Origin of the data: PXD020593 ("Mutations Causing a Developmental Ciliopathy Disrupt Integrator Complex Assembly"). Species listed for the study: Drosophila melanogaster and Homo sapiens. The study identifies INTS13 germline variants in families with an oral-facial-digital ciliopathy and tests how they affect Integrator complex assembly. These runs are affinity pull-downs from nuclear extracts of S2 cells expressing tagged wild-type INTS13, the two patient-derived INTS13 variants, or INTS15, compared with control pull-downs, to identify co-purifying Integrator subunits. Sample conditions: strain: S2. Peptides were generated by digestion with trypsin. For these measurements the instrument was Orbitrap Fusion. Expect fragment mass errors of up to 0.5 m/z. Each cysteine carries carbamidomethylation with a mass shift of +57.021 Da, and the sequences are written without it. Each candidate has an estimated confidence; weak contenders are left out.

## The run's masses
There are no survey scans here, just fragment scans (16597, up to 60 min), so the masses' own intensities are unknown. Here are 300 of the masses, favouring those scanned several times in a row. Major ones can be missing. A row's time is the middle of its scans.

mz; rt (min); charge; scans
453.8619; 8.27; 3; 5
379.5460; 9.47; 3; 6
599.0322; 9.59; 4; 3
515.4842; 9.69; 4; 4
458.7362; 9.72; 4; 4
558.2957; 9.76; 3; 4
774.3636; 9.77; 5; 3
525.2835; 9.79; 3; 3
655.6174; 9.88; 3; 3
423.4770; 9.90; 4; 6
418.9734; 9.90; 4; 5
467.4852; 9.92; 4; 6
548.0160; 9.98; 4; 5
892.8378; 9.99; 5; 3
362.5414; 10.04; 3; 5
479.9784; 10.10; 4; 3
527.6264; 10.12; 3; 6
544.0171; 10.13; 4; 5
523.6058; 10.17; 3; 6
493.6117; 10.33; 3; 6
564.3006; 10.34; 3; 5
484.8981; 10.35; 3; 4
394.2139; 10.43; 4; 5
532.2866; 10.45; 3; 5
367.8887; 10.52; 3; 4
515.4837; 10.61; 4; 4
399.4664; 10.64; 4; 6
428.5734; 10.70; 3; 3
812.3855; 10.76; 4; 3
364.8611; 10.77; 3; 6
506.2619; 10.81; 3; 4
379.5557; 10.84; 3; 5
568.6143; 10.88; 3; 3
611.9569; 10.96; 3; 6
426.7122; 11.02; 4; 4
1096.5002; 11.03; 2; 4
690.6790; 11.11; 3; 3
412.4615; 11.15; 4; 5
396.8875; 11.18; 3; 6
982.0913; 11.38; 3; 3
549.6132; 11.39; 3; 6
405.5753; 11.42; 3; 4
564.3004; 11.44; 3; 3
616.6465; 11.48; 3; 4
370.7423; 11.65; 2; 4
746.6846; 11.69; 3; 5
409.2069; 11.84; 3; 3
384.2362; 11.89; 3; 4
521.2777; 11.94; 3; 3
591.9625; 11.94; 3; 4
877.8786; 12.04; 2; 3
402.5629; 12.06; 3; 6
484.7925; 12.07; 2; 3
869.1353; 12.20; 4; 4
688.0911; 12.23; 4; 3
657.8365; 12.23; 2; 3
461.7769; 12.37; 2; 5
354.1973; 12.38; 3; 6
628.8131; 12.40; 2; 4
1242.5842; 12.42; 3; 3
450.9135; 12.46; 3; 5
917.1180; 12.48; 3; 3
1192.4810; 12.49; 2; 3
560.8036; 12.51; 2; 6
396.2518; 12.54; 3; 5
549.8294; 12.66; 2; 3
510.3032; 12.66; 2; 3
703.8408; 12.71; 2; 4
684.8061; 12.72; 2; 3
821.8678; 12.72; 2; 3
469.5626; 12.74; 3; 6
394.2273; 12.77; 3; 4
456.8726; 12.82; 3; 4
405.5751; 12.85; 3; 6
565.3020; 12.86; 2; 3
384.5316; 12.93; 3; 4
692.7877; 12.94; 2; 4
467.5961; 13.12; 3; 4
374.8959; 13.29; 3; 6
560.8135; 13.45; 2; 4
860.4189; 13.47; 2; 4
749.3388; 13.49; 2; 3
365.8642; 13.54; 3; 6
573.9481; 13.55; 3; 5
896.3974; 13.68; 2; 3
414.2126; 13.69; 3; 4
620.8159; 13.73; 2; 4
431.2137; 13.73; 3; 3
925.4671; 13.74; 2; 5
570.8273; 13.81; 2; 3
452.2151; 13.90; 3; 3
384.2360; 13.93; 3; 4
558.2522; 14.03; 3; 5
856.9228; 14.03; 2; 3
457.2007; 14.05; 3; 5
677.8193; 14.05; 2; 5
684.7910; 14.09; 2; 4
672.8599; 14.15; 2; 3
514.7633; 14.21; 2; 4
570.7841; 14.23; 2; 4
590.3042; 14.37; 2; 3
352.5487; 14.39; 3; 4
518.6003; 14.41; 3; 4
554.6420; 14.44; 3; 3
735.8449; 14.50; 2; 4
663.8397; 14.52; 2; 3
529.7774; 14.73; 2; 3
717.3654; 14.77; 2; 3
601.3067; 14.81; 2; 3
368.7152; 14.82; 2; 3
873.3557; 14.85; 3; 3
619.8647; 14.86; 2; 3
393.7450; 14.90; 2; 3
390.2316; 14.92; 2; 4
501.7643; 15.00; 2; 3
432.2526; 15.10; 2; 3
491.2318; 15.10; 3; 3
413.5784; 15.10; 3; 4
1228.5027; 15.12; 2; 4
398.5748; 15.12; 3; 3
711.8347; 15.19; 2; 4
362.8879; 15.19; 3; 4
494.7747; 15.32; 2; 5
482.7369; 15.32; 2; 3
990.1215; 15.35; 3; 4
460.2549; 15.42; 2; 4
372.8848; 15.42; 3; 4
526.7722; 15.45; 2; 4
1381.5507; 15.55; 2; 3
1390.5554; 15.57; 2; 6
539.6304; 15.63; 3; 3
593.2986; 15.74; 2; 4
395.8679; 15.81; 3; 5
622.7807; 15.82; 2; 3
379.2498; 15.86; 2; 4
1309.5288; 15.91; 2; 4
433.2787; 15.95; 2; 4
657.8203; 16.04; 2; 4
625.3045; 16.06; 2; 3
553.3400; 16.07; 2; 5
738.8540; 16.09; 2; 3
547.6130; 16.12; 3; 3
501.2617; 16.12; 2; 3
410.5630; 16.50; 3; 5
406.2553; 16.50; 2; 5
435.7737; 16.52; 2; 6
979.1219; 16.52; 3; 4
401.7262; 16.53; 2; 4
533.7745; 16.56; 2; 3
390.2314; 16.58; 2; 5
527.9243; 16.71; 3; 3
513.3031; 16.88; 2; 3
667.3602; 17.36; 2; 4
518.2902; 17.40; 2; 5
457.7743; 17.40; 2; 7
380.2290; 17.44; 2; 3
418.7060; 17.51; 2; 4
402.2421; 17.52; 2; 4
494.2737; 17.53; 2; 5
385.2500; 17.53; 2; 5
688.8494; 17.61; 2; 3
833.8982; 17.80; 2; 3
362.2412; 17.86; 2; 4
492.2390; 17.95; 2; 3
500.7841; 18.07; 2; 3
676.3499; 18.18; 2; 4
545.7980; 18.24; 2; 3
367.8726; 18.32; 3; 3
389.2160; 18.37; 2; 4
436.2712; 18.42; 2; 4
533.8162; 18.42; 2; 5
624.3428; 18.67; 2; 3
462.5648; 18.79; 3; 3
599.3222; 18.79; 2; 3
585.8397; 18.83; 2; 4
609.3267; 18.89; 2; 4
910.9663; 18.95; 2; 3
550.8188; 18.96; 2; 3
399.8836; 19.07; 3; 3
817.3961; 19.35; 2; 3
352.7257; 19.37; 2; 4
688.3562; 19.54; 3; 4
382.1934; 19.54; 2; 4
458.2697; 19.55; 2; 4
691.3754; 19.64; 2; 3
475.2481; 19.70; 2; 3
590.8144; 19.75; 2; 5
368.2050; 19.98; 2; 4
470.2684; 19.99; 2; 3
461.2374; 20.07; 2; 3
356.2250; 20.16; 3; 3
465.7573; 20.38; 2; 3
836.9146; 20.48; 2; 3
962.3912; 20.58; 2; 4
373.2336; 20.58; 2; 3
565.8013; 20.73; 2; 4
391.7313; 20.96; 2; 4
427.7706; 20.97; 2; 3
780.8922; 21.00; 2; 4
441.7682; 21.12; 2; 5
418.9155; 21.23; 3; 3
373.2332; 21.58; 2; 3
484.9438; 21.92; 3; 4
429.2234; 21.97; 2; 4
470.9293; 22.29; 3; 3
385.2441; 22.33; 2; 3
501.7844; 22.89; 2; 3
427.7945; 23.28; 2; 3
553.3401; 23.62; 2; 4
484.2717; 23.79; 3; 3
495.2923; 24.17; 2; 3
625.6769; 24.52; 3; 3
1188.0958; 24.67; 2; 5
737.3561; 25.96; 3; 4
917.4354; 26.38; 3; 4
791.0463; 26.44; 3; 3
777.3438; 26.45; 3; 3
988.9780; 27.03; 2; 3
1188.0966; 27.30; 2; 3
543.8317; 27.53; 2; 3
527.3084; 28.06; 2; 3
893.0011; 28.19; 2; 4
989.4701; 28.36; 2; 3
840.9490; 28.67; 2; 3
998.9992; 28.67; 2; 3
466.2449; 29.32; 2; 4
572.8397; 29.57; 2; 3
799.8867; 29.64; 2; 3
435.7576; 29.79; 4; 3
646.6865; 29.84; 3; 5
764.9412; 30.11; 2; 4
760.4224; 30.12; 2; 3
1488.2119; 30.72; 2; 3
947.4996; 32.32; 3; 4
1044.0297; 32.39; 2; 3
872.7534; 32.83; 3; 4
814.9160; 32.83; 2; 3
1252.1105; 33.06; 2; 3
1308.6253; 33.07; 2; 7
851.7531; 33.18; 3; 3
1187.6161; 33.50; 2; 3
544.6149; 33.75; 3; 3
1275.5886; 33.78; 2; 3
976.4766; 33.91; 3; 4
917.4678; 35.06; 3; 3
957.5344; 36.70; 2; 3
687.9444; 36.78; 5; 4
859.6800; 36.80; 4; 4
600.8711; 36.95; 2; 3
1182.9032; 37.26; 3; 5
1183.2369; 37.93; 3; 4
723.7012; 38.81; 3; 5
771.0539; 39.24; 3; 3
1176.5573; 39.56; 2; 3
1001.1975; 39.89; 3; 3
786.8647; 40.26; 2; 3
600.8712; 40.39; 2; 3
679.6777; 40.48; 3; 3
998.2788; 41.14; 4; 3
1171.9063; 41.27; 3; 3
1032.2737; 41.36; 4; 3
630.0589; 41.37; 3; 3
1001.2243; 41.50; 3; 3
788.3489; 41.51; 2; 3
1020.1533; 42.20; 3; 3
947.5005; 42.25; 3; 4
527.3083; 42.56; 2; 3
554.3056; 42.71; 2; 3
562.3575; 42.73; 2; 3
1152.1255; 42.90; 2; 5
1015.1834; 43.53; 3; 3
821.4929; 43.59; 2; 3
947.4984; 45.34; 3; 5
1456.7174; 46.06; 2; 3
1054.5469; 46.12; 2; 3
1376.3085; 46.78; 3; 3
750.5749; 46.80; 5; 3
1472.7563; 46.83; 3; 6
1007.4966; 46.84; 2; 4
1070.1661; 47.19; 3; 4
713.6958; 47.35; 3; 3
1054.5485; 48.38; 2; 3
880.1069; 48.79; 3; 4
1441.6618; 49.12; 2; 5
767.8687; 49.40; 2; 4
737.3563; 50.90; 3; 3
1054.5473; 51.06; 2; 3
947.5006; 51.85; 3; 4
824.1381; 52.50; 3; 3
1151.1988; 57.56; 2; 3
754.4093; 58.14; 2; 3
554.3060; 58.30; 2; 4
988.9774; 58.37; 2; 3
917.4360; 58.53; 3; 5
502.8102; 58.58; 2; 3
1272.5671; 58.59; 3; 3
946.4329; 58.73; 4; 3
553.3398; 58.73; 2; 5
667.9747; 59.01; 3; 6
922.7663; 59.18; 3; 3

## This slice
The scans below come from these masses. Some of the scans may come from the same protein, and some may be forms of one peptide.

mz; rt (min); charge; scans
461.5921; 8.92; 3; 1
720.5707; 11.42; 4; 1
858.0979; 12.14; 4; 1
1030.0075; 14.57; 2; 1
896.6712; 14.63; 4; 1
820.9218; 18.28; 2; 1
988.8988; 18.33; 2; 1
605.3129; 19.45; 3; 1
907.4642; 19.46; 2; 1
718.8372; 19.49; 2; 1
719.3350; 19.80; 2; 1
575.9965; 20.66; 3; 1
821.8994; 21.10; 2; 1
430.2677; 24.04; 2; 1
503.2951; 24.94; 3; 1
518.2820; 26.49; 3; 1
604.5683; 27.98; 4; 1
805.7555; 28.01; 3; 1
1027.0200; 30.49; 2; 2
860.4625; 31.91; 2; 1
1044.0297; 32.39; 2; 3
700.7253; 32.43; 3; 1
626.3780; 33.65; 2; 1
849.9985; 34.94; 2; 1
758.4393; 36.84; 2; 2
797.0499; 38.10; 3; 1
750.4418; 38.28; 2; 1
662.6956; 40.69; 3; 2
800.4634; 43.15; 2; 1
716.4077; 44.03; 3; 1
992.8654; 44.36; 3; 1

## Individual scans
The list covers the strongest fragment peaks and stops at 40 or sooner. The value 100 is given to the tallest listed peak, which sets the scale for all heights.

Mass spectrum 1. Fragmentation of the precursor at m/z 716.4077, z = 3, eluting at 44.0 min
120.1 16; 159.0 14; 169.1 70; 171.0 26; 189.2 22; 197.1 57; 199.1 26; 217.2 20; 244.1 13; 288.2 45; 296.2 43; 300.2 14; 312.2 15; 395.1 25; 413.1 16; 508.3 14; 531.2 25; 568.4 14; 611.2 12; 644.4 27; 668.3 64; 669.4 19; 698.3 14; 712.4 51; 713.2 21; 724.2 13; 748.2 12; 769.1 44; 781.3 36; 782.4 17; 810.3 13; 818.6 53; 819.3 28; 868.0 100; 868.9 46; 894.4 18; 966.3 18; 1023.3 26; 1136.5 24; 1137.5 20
Match: TDPVVVLSSILEIIHNELR (prob. 99%)
Source protein: Transcription initiation factor TFIID subunit 1 (Taf1, P51123)
Peak assignments: 868.0 y15++ | 668.3 y5 | 818.6 y14++ | 712.4 y12++ | 288.2 y2 | 769.1 y13++ | 296.2 b3-H2O | 781.3 y6 | 644.4 y17+++ | 1023.3 y8 or y18++ | 199.1 b2-H2O | 531.2 y4 | 395.1 b4-H2O | 1136.5 y9 | 217.2 b2 | 1137.5 y9 M+1 | 669.4 y5 M+1 | 966.3 y17++ | 894.4 y7 | 782.4 y6 M+1 | 413.1 b4 | 724.2 b7 | 611.2 b6

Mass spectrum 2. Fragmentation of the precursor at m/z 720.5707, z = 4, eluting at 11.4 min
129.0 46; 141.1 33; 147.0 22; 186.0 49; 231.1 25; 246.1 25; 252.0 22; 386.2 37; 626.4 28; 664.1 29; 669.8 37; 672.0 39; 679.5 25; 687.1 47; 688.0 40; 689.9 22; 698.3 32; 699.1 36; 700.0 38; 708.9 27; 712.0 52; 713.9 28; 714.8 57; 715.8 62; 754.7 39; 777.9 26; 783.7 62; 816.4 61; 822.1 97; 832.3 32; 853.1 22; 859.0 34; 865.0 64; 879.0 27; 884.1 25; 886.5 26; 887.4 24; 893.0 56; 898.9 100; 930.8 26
Match: ANTEDSFNEDRSDEPTALTNHHHNK (prob. 90%)
Source protein: Histone-lysine N-methyltransferase SETD1 (Set1, Q5LJZ2)
Peak assignments: 898.9 y23+++ | 783.7 y20+++ | 186.0 b2 | 129.0 y1-H2O | 672.0 y5 | 754.7 y19+++ | 700.0 y12++ | 879.0 y15++ | 147.0 y1

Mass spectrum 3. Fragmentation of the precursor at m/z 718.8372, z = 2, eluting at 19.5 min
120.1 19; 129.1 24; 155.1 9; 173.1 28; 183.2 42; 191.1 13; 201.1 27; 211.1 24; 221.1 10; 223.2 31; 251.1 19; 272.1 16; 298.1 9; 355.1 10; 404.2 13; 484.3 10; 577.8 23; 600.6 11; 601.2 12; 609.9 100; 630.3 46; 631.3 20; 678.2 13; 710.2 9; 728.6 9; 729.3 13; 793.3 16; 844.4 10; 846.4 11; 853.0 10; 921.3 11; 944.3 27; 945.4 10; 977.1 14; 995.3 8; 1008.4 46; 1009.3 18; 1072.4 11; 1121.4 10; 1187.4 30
Match: FAPLSQDQMM[Oxidation]PR (prob. 55%); FAPLSQDQM[Oxidation]MPR (prob. 45%)
Source protein: Activator 1 subunit 5 (RfC3, Q9VKW3)
Peak assignments for the leading candidate: 609.9 y10++ | 1008.4 y8 | 201.1 b2-H2O | 1009.3 y8 M+1 | 272.1 y2 | 793.3 y6 | 678.2 y5 | 191.1 a2 | 921.3 y7 | 1121.4 y9 | 298.1 b3-H2O

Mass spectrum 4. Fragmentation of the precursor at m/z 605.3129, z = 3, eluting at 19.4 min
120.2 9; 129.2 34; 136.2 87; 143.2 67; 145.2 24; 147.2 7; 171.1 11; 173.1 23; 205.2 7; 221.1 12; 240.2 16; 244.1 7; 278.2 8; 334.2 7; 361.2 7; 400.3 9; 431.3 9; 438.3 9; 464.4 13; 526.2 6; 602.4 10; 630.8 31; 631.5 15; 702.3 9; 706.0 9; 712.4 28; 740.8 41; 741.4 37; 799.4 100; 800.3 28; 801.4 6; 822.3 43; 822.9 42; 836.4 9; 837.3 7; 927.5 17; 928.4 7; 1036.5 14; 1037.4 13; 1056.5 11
Match: GIYGYGFEKPSAIQQR (prob. 99%)
Source protein: Eukaryotic initiation factor 4A (eIF4A, Q02748)
Peak assignments: 799.4 y7 | 136.2 imm(Y) | 143.2 a2 | 822.3 y14++ | 740.8 y13++ | 630.8 y11++ | 712.4 y12++ | 800.3 y7 M+1 | 927.5 y8 | 464.4 y8++ | 171.1 b2 | 1056.5 y9 | 602.4 y10++ | 120.2 imm(F) | 400.3 y7++ | 702.3 y6 | 431.3 y3 | 334.2 b3 | 928.4 y8 M+1

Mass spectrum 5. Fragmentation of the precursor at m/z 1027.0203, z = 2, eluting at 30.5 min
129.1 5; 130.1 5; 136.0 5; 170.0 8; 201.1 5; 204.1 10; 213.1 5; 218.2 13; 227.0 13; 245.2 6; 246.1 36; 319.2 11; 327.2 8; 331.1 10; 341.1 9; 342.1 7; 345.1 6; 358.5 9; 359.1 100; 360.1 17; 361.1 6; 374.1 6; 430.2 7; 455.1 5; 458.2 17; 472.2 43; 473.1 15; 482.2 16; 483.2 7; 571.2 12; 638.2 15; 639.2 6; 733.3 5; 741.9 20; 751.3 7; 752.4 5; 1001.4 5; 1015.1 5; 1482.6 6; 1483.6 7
Match: VEEDHDAFTEKLLTHIR (prob. 70%)
Source protein: Histone-lysine N-methyltransferase trr (trr, Q8IRW8), if the peptide is right
Peak assignments: 472.2 b8++ | 341.1 b3-NH3 | 455.1 b4-H2O | 201.1 a2

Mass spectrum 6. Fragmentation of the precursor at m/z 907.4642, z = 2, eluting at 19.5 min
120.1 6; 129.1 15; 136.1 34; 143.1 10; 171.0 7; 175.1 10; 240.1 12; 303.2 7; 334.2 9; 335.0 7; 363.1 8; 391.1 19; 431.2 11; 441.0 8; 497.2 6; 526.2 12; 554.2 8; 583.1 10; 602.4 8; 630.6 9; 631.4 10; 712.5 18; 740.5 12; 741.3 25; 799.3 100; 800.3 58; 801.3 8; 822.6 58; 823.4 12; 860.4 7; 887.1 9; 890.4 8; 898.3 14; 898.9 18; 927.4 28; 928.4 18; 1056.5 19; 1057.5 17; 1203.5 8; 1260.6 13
Same neutral mass as scan 4, at another charge and at about the same time. The peaks in common include scan 4's y3, y7, y8, y9, y10++, y11++, y12++ and y14++.
Match: GIYGYGFEKPSAIQQR (prob. 99%)
Source protein: Eukaryotic initiation factor 4A (eIF4A, Q02748)
Peak assignments: 799.3 y7 | 800.3 y7 M+1 | 822.6 y14++ | 136.1 imm(Y) | 927.4 y8 | 741.3 b7-NH3 or y13++ | 391.1 b4 | 1056.5 y9 | 928.4 y8 M+1 | 712.5 y12++ | 898.3 parent-H2O++ | 1260.6 y11 | 526.2 a5 | 431.2 y3 | 143.1 a2 | 175.1 y1 | 334.2 b3 | 630.6 y11++ | 602.4 y10++ | 363.1 a4 | 554.2 b5 | 1203.5 y10 | 171.0 b2 | 303.2 y2 | 120.1 imm(F)

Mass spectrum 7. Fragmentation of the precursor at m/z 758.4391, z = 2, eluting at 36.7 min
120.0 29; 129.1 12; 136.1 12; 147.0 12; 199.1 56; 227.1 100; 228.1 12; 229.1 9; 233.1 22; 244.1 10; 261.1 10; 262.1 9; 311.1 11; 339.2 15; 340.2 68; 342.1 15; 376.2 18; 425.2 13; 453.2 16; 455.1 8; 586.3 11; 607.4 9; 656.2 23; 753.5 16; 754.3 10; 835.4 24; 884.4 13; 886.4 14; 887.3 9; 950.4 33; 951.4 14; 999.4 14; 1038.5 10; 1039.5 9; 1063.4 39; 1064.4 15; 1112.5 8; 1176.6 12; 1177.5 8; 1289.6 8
Match: LLLLIDDIEM[Oxidation]IAK (prob. 99%)
Source protein: Mediator of RNA polymerase II transcription subunit 4 (MED4, Q9VS38)
Peak assignments: 227.1 b2 | 340.2 b3 | 199.1 a2 | 1063.4 y9 | 950.4 y8 | 835.4 y7 | 453.2 b4 | 1064.4 y9 M+1 | 951.4 y8 M+1 | 1176.6 y10 | 147.0 y1 | 129.1 y1-H2O | 1038.5 b9 | 607.4 y5 | 1177.5 y10 M+1 | 1289.6 y11

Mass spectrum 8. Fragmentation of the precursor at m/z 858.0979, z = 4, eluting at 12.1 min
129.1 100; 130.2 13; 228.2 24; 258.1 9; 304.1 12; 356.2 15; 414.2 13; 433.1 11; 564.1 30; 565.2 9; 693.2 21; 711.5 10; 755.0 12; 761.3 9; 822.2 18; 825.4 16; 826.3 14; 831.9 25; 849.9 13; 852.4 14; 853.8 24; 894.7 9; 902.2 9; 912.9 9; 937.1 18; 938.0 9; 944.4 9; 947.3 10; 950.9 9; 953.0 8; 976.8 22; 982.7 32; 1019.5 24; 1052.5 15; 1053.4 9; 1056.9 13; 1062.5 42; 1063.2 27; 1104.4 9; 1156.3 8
Match: VKQEPYDEEGVNHHQNQDDDDDEEMEER (prob. 99%)
Source protein: Chronophage, isoform K (Cph, A0A499JF18)
Peak assignments: 982.7 y24+++ | 564.1 y4 | 831.9 b14++ or b21+++ | 853.8 parent-H2O++++ | 228.2 b2 | 693.2 y5 | 937.1 y7 | 822.2 y6 | 356.2 b3 | 304.1 y2 | 433.1 y3 | 938.0 y7 M+1 | 953.0 b16++ or y15++ | 1156.3 y19++

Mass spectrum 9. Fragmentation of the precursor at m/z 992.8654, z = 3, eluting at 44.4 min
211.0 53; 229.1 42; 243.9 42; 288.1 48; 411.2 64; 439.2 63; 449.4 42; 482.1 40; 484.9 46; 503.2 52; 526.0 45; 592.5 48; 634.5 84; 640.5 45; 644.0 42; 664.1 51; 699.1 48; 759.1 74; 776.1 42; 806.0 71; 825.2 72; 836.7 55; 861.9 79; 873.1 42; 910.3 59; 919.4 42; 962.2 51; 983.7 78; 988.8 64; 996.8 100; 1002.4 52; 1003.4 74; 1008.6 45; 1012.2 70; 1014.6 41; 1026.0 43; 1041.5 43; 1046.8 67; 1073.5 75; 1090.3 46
Match: VEQGAGILDEIAAVPLVEVAEEDVLELR (prob. 90%)
Source protein: Zinc finger 30C (zf30C, O44122)
Peak assignments: 1073.5 y9 | 806.0 y14++ | 1002.4 y8 | 288.1 y2 | 873.1 y7 | 229.1 b2

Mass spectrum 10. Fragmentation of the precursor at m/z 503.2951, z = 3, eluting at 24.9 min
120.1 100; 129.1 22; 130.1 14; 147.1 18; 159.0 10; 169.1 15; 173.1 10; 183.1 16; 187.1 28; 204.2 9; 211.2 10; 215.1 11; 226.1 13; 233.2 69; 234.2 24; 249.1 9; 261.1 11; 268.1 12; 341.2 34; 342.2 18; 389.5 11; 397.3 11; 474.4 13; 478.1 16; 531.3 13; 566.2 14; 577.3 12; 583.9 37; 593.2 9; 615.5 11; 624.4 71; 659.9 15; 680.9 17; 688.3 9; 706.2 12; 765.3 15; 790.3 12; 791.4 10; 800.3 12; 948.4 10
Match: MPLPAVVSFPKPPK (prob. 90%)
Source protein: Metastasis-associated protein MTA3 (MTA1-like, A0A0B4KG70)
Peak assignments: 120.1 imm(F) | 583.9 y11++ | 341.2 y3 | 129.1 y1-H2O | 147.1 y1 | 566.2 y5 | 226.1 y2-H2O | 800.3 y7

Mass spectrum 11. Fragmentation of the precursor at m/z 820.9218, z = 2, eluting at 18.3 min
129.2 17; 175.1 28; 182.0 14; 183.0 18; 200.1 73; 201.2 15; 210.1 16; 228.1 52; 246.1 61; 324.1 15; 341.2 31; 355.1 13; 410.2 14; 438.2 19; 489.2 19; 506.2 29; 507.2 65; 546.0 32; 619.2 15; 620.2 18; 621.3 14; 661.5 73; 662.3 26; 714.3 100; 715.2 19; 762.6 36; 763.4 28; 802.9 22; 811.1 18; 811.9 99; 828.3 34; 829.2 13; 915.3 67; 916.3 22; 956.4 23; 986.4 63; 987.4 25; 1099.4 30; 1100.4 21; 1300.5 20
Match: QVLGGSLASNPAGGADAR (prob. 99%)
Source protein: Attacin-B (AttB, Q9V751)
Peak assignments: 714.3 y8 | 811.9 parent-H2O++ | 200.1 a2 | 915.3 y10 | 986.4 y11 | 246.1 y2 | 228.1 b2 | 828.3 y9 | 546.0 y6 | 341.2 b3 | 1099.4 y12 | 175.1 y1 | 987.4 y11 M+1 | 916.3 y10 M+1 | 1100.4 y12 M+1 | 1300.5 y15 | 489.2 y5 | 715.2 y8 M+1 | 438.2 b5-NH3 | 210.1 b2-H2O | 324.1 b3-NH3 | 829.2 y9 M+1

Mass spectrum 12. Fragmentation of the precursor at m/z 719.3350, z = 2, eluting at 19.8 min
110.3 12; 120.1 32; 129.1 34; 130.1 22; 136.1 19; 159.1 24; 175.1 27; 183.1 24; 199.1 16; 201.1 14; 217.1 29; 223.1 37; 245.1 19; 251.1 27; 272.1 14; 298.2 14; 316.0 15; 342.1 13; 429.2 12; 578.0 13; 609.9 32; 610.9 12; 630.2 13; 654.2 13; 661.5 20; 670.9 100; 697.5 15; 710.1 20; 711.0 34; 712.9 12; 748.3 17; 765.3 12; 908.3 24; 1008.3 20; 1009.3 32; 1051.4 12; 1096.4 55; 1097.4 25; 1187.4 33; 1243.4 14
Match: PPFSTCSLCNVR (prob. 99%)
Source protein: Uncharacterized protein (Dmel\CG42857, A0A0B4JDD7)
Peak assignments: 670.9 y11++ | 1096.4 y9 | 1009.3 y8 | 120.1 imm(F) | 175.1 y1 | 1097.4 y9 M+1 | 908.3 y7 | 710.1 parent-H2O++ | 748.3 y6 | 1243.4 y10 | 342.1 b3 | 429.2 b4

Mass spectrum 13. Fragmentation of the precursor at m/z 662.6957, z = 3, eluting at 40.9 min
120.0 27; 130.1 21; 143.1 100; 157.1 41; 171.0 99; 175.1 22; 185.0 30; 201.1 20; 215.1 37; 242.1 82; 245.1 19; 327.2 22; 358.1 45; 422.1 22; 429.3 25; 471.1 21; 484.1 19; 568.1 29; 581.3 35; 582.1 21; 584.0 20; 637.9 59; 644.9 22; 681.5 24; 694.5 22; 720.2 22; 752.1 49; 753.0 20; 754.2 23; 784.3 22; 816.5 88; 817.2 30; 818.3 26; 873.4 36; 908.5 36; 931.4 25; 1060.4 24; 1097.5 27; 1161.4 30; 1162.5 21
Match: GLALEDIITELHLFVM[Oxidation]R (prob. 99%)
Source protein: Activator 1 subunit 5 (RfC3, Q9VKW3)
Peak assignments: 143.1 a2 | 171.0 b2 | 816.5 y13++ | 242.1 b3 | 637.9 y10++ | 752.1 y12++ | 908.5 y15++ | 873.4 y14++ | 581.3 y9++ | 1161.4 y9 | 568.1 y4 | 120.0 imm(F) | 818.3 y6 | 931.4 y7 | 1060.4 y8 | 175.1 y1 | 694.5 y11++ | 1162.5 y9 M+1 | 484.1 b5

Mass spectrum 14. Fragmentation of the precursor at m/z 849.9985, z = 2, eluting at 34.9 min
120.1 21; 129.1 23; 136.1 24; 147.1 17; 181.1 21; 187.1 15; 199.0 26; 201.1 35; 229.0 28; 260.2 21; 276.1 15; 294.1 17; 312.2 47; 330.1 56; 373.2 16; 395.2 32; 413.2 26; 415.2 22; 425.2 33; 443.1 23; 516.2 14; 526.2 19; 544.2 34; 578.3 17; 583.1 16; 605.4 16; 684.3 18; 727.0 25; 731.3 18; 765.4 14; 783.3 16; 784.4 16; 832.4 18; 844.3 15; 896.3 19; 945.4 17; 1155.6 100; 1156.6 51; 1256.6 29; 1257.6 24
Match: MPTITPLLMQTVIIK (prob. 99%)
Source protein: Uncharacterized protein (Dmel\CG42857, A0A0B4JDD7)
Peak assignments: 1155.6 y10 | 330.1 b3 | 1156.6 y10 M+1 | 312.2 b3-H2O | 201.1 a2 | 544.2 b5 | 425.2 b4-H2O | 1256.6 y11 | 229.0 b2 | 727.0 y13-H2O++ | 1257.6 y11 M+1 | 129.1 y1-H2O | 443.1 b4 | 415.2 a4 | 260.2 y2 | 526.2 b5-H2O | 684.3 y6-NH3 | 832.4 y7 | 945.4 y8 | 578.3 y10++ | 147.1 y1 | 373.2 y3 | 516.2 a5

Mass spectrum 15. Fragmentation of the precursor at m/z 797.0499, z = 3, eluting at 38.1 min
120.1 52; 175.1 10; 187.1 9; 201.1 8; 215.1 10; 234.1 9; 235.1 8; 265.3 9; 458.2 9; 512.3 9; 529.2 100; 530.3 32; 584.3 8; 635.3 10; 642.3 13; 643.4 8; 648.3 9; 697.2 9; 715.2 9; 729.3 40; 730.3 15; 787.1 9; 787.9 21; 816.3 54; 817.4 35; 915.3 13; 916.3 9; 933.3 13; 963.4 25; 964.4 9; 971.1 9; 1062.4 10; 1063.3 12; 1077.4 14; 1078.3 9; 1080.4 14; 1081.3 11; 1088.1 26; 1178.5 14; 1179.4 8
Match: TPTVNAMMSFMTNFSSLPSGLR (prob. 99%)
Source protein: ubiquitinyl hydrolase 1 (Usp10, Q9W0L7)
Peak assignments: 529.2 y5 | 816.3 y8 | 120.1 imm(F) | 729.3 y7 | 817.4 y8 M+1 | 530.3 y5 M+1 | 963.4 y9 | 730.3 y7 M+1 | 1077.4 y10 | 1080.4 b10 | 1178.5 y11 | 642.3 y6 | 933.3 b9 | 915.3 b9-H2O | 1063.3 b10-NH3 | 1081.3 b10 M+1 | 1062.4 b10-H2O | 175.1 y1 | 964.4 y9 M+1 | 1078.3 y10 M+1 | 265.3 y5++ | 715.2 b7 | 787.1 b14++ | 697.2 b7-H2O | 1179.4 y11 M+1 | 584.3 b6

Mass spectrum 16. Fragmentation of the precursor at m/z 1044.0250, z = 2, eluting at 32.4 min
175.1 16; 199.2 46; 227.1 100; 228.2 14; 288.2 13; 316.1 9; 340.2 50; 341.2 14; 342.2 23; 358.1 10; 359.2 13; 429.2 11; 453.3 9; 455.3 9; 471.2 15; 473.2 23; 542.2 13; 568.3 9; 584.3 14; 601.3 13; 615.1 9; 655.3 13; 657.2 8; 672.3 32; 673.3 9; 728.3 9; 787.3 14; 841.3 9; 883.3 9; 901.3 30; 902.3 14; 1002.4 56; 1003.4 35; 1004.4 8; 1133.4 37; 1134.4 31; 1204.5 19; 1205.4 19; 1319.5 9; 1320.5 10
Match: LIILDEADAMTNDAQNALR (prob. 99%)
Source protein: Activator 1 subunit 5 (RfC3, Q9VKW3)
Peak assignments: 227.1 b2 | 1002.4 y9 | 340.2 b3 | 199.2 a2 | 1133.4 y10 | 1003.4 y9 M+1 | 672.3 y6 | 1134.4 y10 M+1 | 901.3 y8 | 342.2 y3-NH3 | 473.2 y4 | 1204.5 y11 | 175.1 y1 | 584.3 y5-NH3 | 787.3 y7 | 902.3 y8 M+1 | 601.3 y5 | 655.3 y6-NH3 | 288.2 y2 | 359.2 y3 | 453.3 b4 | 1319.5 y12 | 673.3 y6 M+1 | 455.3 y4-H2O | 568.3 b5 | 883.3 b8 or y8-H2O

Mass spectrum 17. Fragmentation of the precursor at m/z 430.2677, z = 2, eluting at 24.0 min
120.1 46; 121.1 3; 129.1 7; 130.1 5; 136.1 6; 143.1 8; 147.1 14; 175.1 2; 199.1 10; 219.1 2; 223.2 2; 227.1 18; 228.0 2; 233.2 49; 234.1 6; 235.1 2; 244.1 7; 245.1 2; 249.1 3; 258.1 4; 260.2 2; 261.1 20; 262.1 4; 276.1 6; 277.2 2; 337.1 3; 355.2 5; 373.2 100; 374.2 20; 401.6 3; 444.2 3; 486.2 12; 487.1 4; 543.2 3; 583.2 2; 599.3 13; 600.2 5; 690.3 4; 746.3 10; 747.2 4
Match: LFLIPEK (prob. 99%)
Source protein: LD02427p (CG5727, Q8MRD8)
Peak assignments: 373.2 y3 | 233.2 a2 | 120.1 imm(F) | 374.2 b3 | 261.1 b2 | 147.1 y1 | 599.3 y5 | 486.2 y4 | 746.3 y6 | 129.1 y1-H2O | 276.1 y2 | 355.2 y3-H2O | 600.2 y5 M+1 | 747.2 y6 M+1 | 258.1 y2-H2O

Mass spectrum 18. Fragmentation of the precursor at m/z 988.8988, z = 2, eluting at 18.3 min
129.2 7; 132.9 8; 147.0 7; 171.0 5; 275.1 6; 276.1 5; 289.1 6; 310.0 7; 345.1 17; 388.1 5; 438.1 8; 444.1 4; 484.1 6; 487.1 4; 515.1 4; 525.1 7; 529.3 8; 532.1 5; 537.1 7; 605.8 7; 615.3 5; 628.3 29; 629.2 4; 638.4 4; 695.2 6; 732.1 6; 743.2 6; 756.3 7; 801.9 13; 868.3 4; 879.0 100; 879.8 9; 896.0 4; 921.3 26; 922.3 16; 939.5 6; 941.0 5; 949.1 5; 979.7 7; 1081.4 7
Match: GACNEGCFCPEGTVQYK (prob. 99%)
Source protein: Hemolectin (Hml, Q9U5D0)
Peak assignments: 879.0 b8-NH3 | 921.3 y8 | 922.3 y8 M+1 | 438.1 y3 | 537.1 y4 | 310.0 y2 | 147.0 y1 | 1081.4 y9 | 732.1 b7-NH3 | 695.2 y6 | 532.1 b5 | 896.0 b8 | 515.1 b5-NH3

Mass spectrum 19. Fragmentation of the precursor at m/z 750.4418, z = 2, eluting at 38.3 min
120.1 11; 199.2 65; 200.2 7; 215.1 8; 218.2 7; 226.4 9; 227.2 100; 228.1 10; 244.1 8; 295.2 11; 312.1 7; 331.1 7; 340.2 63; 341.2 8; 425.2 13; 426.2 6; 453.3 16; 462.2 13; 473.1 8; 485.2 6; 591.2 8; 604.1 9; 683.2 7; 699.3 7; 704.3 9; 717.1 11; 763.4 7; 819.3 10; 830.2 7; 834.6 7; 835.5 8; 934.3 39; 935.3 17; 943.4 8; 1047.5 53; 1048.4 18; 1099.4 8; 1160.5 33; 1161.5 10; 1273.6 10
Compared with scan 7, this peptide measures about 15.99 Da lighter. Recurring here: scan 7's b2, b3 and b4. Moved by the same mass: that scan's y5 to 591.2, y7 to 819.3, y8 to 934.3, y9 to 1047.5, y10 to 1160.5.
Match: LLLLIDDIEMIAK (prob. 99%)
Source protein: Mediator of RNA polymerase II transcription subunit 4 (MED4, Q9VS38)
Peak assignments: 227.2 b2 | 199.2 a2 | 340.2 b3 | 1047.5 y9 | 934.3 y8 | 1160.5 y10 | 1048.4 y9 M+1 | 935.3 y8 M+1 | 453.3 b4 | 462.2 y4 | 425.2 a4 | 1273.6 y11 | 819.3 y7 | 1161.5 y10 M+1 | 704.3 y6 | 591.2 y5 | 218.2 y2 | 312.1 a3 | 331.1 y3

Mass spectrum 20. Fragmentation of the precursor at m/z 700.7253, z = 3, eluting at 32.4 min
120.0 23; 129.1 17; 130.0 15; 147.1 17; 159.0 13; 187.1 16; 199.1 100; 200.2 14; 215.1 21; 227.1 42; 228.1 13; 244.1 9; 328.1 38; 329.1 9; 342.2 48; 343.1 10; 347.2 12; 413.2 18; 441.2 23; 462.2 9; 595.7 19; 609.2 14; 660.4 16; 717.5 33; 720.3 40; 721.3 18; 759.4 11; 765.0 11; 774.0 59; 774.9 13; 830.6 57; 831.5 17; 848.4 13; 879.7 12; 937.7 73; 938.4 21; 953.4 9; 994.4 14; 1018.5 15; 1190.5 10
Match: LLDVLLNEGDGLKPFESLK (prob. 99%)
Source protein: Zinc finger 30C (zf30C, O44122)
Peak assignments: 199.1 a2 | 937.7 y17++ | 774.0 y14++ | 830.6 y15++ | 342.2 b3 | 227.1 b2 | 720.3 y6 | 717.5 y13++ | 120.0 imm(F) | 441.2 b4 | 595.7 y11++ | 413.2 a4 | 721.3 y6 M+1 | 147.1 y1 | 129.1 y1-H2O | 660.4 y12++ | 1018.5 y9 | 994.4 y18++ | 848.4 y7 | 347.2 y3 | 765.0 y14-H2O++ | 1190.5 y11

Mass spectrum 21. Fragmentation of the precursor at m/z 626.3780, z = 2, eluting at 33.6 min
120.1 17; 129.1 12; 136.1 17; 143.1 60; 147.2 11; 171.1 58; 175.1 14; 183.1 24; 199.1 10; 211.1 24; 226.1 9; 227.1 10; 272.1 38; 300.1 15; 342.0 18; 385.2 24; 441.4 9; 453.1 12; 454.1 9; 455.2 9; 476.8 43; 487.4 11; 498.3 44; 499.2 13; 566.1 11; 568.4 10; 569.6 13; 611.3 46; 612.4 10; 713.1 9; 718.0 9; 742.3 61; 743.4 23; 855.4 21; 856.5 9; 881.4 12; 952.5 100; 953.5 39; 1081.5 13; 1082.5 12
Match: AVEPLMLLIPR (prob. 99%)
Source protein: Histone-lysine N-methyltransferase SETD1 (Set1, Q5LJZ2)
Peak assignments: 952.5 y8 | 742.3 y6 | 143.1 a2 | 171.1 b2 | 611.3 y5 | 498.3 y4 | 476.8 y8++ | 953.5 y8 M+1 | 272.1 y2 | 385.2 y3 | 743.4 y6 M+1 | 855.4 y7 | 300.1 b3 | 175.1 y1 | 499.2 y4 M+1 | 1081.5 y9 | 612.4 y5 M+1 | 856.5 y7 M+1

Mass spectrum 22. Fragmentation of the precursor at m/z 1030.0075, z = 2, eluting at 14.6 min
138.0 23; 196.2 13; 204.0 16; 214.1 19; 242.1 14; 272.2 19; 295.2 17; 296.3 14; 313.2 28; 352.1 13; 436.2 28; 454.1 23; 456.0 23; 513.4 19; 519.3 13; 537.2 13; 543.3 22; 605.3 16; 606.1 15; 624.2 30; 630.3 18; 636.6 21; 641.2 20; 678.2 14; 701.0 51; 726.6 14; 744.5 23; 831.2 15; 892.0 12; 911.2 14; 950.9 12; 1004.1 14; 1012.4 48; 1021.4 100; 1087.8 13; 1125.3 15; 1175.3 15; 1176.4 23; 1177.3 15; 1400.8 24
Match: QLAGTTSPGAGSTVNSSSPSPR (prob. 99%)
Source protein: Chronophage, isoform K (Cph, A0A499JF18)
Peak assignments: 701.0 y15++ | 313.2 b3 | 744.5 y16++ | 454.1 b5-NH3 | 543.3 y5 | 641.2 b7-H2O | 214.1 a2 | 272.2 y2 | 630.3 y6 | 295.2 b3-H2O | 242.1 b2 | 352.1 b4-H2O

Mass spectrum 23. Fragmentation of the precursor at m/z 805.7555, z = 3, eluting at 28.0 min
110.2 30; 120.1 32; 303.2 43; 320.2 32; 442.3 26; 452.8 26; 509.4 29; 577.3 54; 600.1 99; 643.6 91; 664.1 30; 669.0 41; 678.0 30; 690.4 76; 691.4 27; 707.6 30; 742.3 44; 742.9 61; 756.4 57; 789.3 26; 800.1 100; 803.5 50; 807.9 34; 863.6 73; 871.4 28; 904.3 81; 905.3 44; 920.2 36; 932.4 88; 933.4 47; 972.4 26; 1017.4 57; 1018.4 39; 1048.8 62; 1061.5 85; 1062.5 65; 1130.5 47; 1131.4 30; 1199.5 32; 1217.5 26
Match: YRPSGLDDLISHEEIISTITR (prob. 99%)
Source protein: Activator 1 subunit 5 (RfC3, Q9VKW3)
Peak assignments: 800.1 parent-H2O+++ | 600.1 y10++ | 643.6 y11++ | 932.4 y8 | 1061.5 y9 | 904.3 b8 | 690.4 y6 | 863.6 b15++ | 1062.5 y9 M+1 | 1048.8 y19++ | 756.4 y13++ | 1017.4 b9 | 577.3 y5 | 803.5 y7 | 1130.5 b10 | 933.4 y8 M+1 | 905.3 b8 M+1 | 742.3 b13++ | 1018.4 b9 M+1 | 920.2 b16++ | 320.2 b2 | 1131.4 b10 M+1 | 678.0 b12++ | 509.4 b9++ | 871.4 y15++ | 691.4 y6 M+1 | 789.3 b7 | 452.8 b8++ | 1217.5 b11

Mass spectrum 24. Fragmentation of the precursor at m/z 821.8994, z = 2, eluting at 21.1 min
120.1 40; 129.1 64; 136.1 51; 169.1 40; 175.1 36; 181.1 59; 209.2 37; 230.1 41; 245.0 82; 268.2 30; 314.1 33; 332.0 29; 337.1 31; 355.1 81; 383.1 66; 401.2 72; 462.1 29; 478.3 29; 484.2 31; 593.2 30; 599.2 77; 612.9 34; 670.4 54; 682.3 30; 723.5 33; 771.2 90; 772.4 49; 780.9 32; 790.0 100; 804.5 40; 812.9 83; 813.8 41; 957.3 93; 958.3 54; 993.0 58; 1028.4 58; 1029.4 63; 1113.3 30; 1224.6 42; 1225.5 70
Match: M[Oxidation]PSSPVAWTAPTPER (prob. 99%)
Source protein: ubiquitinyl hydrolase 1 (Usp10, Q9W0L7)
Peak assignments: 957.3 y8 | 771.2 y7 | 812.9 parent-H2O++ | 245.0 b2 | 599.2 y5 | 401.2 y3 | 1028.4 y9 | 958.3 y8 M+1 | 670.4 y6 | 772.4 y7 M+1 | 1224.6 y11 | 120.1 a1 | 175.1 y1 | 612.9 y11++ | 314.1 b3-H2O | 332.0 b3

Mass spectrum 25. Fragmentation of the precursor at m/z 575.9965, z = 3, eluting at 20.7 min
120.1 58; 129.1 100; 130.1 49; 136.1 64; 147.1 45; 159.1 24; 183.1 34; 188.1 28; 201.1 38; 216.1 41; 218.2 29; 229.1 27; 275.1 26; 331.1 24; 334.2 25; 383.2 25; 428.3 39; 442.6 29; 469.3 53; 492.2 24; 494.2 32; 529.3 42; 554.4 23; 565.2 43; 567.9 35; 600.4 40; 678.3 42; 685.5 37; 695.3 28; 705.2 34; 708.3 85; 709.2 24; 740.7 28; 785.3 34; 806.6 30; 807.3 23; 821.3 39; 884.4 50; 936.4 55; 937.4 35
Match: LDQGLTTIVNDKPIAK (prob. 99%)
Source protein: Hemolectin (Hml, Q9U5D0)
Peak assignments: 129.1 y1-H2O | 884.4 y8 | 147.1 y1 | 600.4 y11++ | 428.3 y4 | 201.1 a2 | 685.5 y13++ | 785.3 y7 | 218.2 y2 | 442.6 y8++ | 740.7 y14-H2O++ or y14-NH3++ | 229.1 b2 | 331.1 y3

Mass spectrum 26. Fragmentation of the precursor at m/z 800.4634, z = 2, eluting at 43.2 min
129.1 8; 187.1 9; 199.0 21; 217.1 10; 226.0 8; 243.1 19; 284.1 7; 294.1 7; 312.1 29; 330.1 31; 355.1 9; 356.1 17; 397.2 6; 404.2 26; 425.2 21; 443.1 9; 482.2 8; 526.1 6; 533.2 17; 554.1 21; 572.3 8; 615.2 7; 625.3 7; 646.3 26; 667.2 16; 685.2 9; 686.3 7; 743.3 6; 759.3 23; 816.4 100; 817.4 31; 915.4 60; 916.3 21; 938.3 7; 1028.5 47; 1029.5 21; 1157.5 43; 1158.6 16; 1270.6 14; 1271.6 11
Match: ESILELVGLLEGSLK (prob. 99%)
Source protein: Tyrosine-protein kinase Abl (Abl, P00522)
Peak assignments: 816.4 y8 | 915.4 y9 | 1028.5 y10 | 1157.5 y11 | 330.1 b3 | 817.4 y8 M+1 | 312.1 b3-H2O | 404.2 y4 | 646.3 y6 | 759.3 y7 | 554.1 b5-H2O | 425.2 b4-H2O | 1029.5 y10 M+1 | 199.0 b2-H2O | 916.3 y9 M+1 | 243.1 y2-NH3 | 533.2 y5 | 1158.6 y11 M+1 | 667.2 b6-H2O | 1270.6 y12 | 1271.6 y12 M+1 | 217.1 b2 | 443.1 b4 | 685.2 b6 | 129.1 y1-H2O | 572.3 b5

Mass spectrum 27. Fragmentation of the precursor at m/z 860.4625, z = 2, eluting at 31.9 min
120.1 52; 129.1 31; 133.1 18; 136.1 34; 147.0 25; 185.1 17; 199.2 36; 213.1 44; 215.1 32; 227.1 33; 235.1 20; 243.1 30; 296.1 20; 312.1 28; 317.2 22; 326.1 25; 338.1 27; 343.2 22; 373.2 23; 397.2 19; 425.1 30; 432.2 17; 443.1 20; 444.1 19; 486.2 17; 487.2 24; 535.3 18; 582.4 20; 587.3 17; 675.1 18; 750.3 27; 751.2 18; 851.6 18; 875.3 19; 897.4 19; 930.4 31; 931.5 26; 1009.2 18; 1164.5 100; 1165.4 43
Match: ILESLPGIETLTDYR (prob. 90%)
Source protein: Histone-lysine N-methyltransferase trr (trr, Q8IRW8)
Peak assignments: 1164.5 y10 | 1165.4 y10 M+1 | 199.2 a2 | 136.1 imm(Y) | 227.1 b2 | 425.1 b4-H2O | 750.3 y6-H2O | 338.1 y2 or b3-H2O | 443.1 b4 | 897.4 y7 | 851.6 parent-H2O++

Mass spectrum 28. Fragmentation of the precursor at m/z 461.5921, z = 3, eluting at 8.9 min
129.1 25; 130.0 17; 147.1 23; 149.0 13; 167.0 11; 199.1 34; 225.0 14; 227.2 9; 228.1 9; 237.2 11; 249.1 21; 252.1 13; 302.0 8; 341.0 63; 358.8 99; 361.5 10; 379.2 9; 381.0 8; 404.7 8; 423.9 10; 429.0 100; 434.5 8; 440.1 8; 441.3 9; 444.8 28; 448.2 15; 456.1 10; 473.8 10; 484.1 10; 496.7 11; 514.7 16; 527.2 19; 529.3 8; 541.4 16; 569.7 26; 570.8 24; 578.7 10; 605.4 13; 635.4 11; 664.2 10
Match: LIQHVQHSHGVK (prob. 99%)
Source protein: Chronophage, isoform K (Cph, A0A499JF18)
Peak assignments: 429.0 b7++ | 199.1 a2 | 129.1 y1-H2O | 147.1 y1 | 527.2 y5 | 514.7 y9++ | 635.4 y11++ | 664.2 y6 | 578.7 y10++ | 227.2 b2 | 440.1 y4

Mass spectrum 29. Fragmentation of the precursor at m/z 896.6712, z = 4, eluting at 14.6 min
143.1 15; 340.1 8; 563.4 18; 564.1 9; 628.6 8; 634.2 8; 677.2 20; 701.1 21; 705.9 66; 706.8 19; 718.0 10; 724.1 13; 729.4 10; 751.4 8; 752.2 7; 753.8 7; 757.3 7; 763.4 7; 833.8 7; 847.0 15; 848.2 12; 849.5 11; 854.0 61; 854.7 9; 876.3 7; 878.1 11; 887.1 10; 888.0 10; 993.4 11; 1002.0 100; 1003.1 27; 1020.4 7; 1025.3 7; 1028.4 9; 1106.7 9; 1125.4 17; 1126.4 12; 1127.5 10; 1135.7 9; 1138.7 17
Match: GLPGGQALTPNAHHNDPHQQQASTPMSETGSTSTK at M+1 (prob. 60%)
Source protein: Tyrosine-protein kinase Abl (Abl, P00522), if the peptide is right
Peak assignments: 1002.0 y19++ or b29+++ | 854.0 y24-H2O+++ | 677.2 b8-NH3 | 1125.4 y11 | 143.1 a2 | 1126.4 y11 M+1 | 564.1 b7-NH3 | 1135.7 b22++ | 1028.4 y10 | 1025.3 y29+++

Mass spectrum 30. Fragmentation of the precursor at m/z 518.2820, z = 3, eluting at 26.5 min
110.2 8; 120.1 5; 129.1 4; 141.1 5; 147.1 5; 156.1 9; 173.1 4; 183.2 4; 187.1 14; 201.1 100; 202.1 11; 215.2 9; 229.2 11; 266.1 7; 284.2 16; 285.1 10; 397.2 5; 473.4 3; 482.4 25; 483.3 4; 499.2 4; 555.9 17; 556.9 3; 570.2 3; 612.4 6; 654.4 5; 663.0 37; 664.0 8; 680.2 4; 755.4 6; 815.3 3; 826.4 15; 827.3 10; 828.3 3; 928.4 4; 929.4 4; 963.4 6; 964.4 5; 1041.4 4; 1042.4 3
Match: DITLFHAMNILHK (prob. 99%)
Source protein: Metastasis-associated protein MTA3 (MTA1-like, A0A0B4KG70)
Peak assignments: 201.1 a2 | 663.0 y11++ | 482.4 y8++ | 555.9 y9++ | 284.2 y2 | 826.4 y7 | 229.2 b2 | 110.2 imm(H) | 266.1 y2-H2O | 612.4 y10++ | 755.4 y6 | 963.4 y8 | 147.1 y1 | 120.1 imm(F) | 397.2 y3 | 129.1 y1-H2O

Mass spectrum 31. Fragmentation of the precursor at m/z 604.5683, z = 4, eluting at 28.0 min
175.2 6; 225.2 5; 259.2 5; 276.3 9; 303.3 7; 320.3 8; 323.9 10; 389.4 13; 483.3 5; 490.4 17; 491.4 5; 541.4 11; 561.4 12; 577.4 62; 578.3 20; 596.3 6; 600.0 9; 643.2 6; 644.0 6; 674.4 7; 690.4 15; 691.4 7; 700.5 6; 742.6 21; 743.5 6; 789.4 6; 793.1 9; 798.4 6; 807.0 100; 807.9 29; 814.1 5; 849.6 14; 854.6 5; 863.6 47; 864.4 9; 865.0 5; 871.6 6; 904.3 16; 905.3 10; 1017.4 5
The same neutral mass as scan 23, in a different charge state and at about the same time. Recurring here: that scan's b7, b8, b13++, b15++, y5, y6, y10++ and y15++.
Match: YRPSGLDDLISHEEIISTITR (prob. 99%)
Source protein: Activator 1 subunit 5 (RfC3, Q9VKW3)
Peak assignments: 807.0 b14++ | 577.4 y5 | 863.6 b15++ | 742.6 b13++ | 578.3 y5 M+1 | 490.4 y4 | 904.3 b8 | 690.4 y6 | 389.4 y3 | 561.4 b5 | 905.3 b8 M+1 | 276.3 y2 | 600.0 y10++ | 320.3 b2 | 691.4 y6 M+1 | 674.4 b6 | 303.3 b2-NH3 | 175.2 y1 | 871.6 y15++ | 789.4 b7 | 814.1 y14++ | 259.2 y2-NH3 | 854.6 b15-H2O++ | 491.4 y4 M+1

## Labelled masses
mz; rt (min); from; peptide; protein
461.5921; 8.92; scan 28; LIQHVQHSHGVK; Cph
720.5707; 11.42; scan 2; ANTEDSFNEDRSDEPTALTNHHHNK; Set1
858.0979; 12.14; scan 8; VKQEPYDEEGVNHHQNQDDDDDEEMEER; Cph
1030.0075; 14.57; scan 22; QLAGTTSPGAGSTVNSSSPSPR; Cph
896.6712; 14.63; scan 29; GLPGGQALTPNAHHNDPHQQQASTPMSETGSTSTK at M+1 (uncertain); Abl, if the peptide is right
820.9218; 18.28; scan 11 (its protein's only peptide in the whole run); QVLGGSLASNPAGGADAR; AttB (rests on one peptide)
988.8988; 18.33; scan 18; GACNEGCFCPEGTVQYK; Hml
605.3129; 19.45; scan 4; GIYGYGFEKPSAIQQR; eIF4A
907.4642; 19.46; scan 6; GIYGYGFEKPSAIQQR; eIF4A
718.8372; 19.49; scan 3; FAPLSQDQMM[Oxidation]PR (site uncertain); RfC3
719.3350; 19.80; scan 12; PPFSTCSLCNVR; Uncharacterized protein (A0A0B4JDD7)
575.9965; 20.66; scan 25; LDQGLTTIVNDKPIAK; Hml
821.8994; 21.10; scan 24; M[Oxidation]PSSPVAWTAPTPER; Usp10
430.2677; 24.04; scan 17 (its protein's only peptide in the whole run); LFLIPEK; LD02427p (Q8MRD8) (rests on one peptide)
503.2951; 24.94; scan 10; MPLPAVVSFPKPPK; MTA1-like
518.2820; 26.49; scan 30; DITLFHAMNILHK; MTA1-like
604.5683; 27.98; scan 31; YRPSGLDDLISHEEIISTITR; RfC3
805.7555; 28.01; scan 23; YRPSGLDDLISHEEIISTITR; RfC3
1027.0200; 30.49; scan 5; VEEDHDAFTEKLLTHIR (uncertain); trr, if the peptide is right
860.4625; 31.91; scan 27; ILESLPGIETLTDYR; trr
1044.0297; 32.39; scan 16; LIILDEADAMTNDAQNALR; RfC3
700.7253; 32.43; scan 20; LLDVLLNEGDGLKPFESLK; zf30C
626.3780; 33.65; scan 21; AVEPLMLLIPR; Set1
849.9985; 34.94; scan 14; MPTITPLLMQTVIIK; Uncharacterized protein (A0A0B4JDD7)
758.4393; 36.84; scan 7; LLLLIDDIEM[Oxidation]IAK; MED4
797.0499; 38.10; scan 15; TPTVNAMMSFMTNFSSLPSGLR; Usp10
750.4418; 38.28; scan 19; LLLLIDDIEMIAK; MED4
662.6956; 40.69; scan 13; GLALEDIITELHLFVM[Oxidation]R; RfC3
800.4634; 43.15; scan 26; ESILELVGLLEGSLK; Abl
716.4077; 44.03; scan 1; TDPVVVLSSILEIIHNELR; Taf1
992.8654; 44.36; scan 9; VEQGAGILDEIAAVPLVEVAEEDVLELR; zf30C

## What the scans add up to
- Scans 2 and 21: 2 peptides of Histone-lysine N-methyltransferase SETD1 (Set1, Q5LJZ2). These scans cover residues 77-87 and 1436-1460 of its 1641 residues.
- Scans 3, 13, 16, 23 and 31: 4 peptides of Activator 1 subunit 5 (RfC3, Q9VKW3). These scans cover residues 17-37, 112-130, 165-176 and 266-282 of its 332 residues.
- Scans 8, 22 and 28: 3 peptides of Chronophage, isoform K (Cph, A0A499JF18). These scans cover residues 216-243, 283-294 and 620-641 of its 1254 residues.
- Scans 9 and 20: 2 peptides of Zinc finger 30C (zf30C, O44122). These scans cover residues 286-332 of its 777 residues.
- Scans 10 and 30: 2 peptides of Metastasis-associated protein MTA3 (MTA1-like, A0A0B4KG70). These scans cover residues 313-325 and 689-702 of its 922 residues.
- Scans 12 and 14: 2 peptides of Uncharacterized protein (Dmel\CG42857, A0A0B4JDD7). These scans cover residues 2-13 and 110-124 of its 138 residues.
- Scans 15 and 24: 2 peptides of ubiquitinyl hydrolase 1 (Usp10, Q9W0L7). These scans cover residues 815-829 and 1153-1174 of its 1517 residues.
- Scans 18 and 25: 2 peptides of Hemolectin (Hml, Q9U5D0). These scans cover residues 786-802 and 930-945 of its 3843 residues.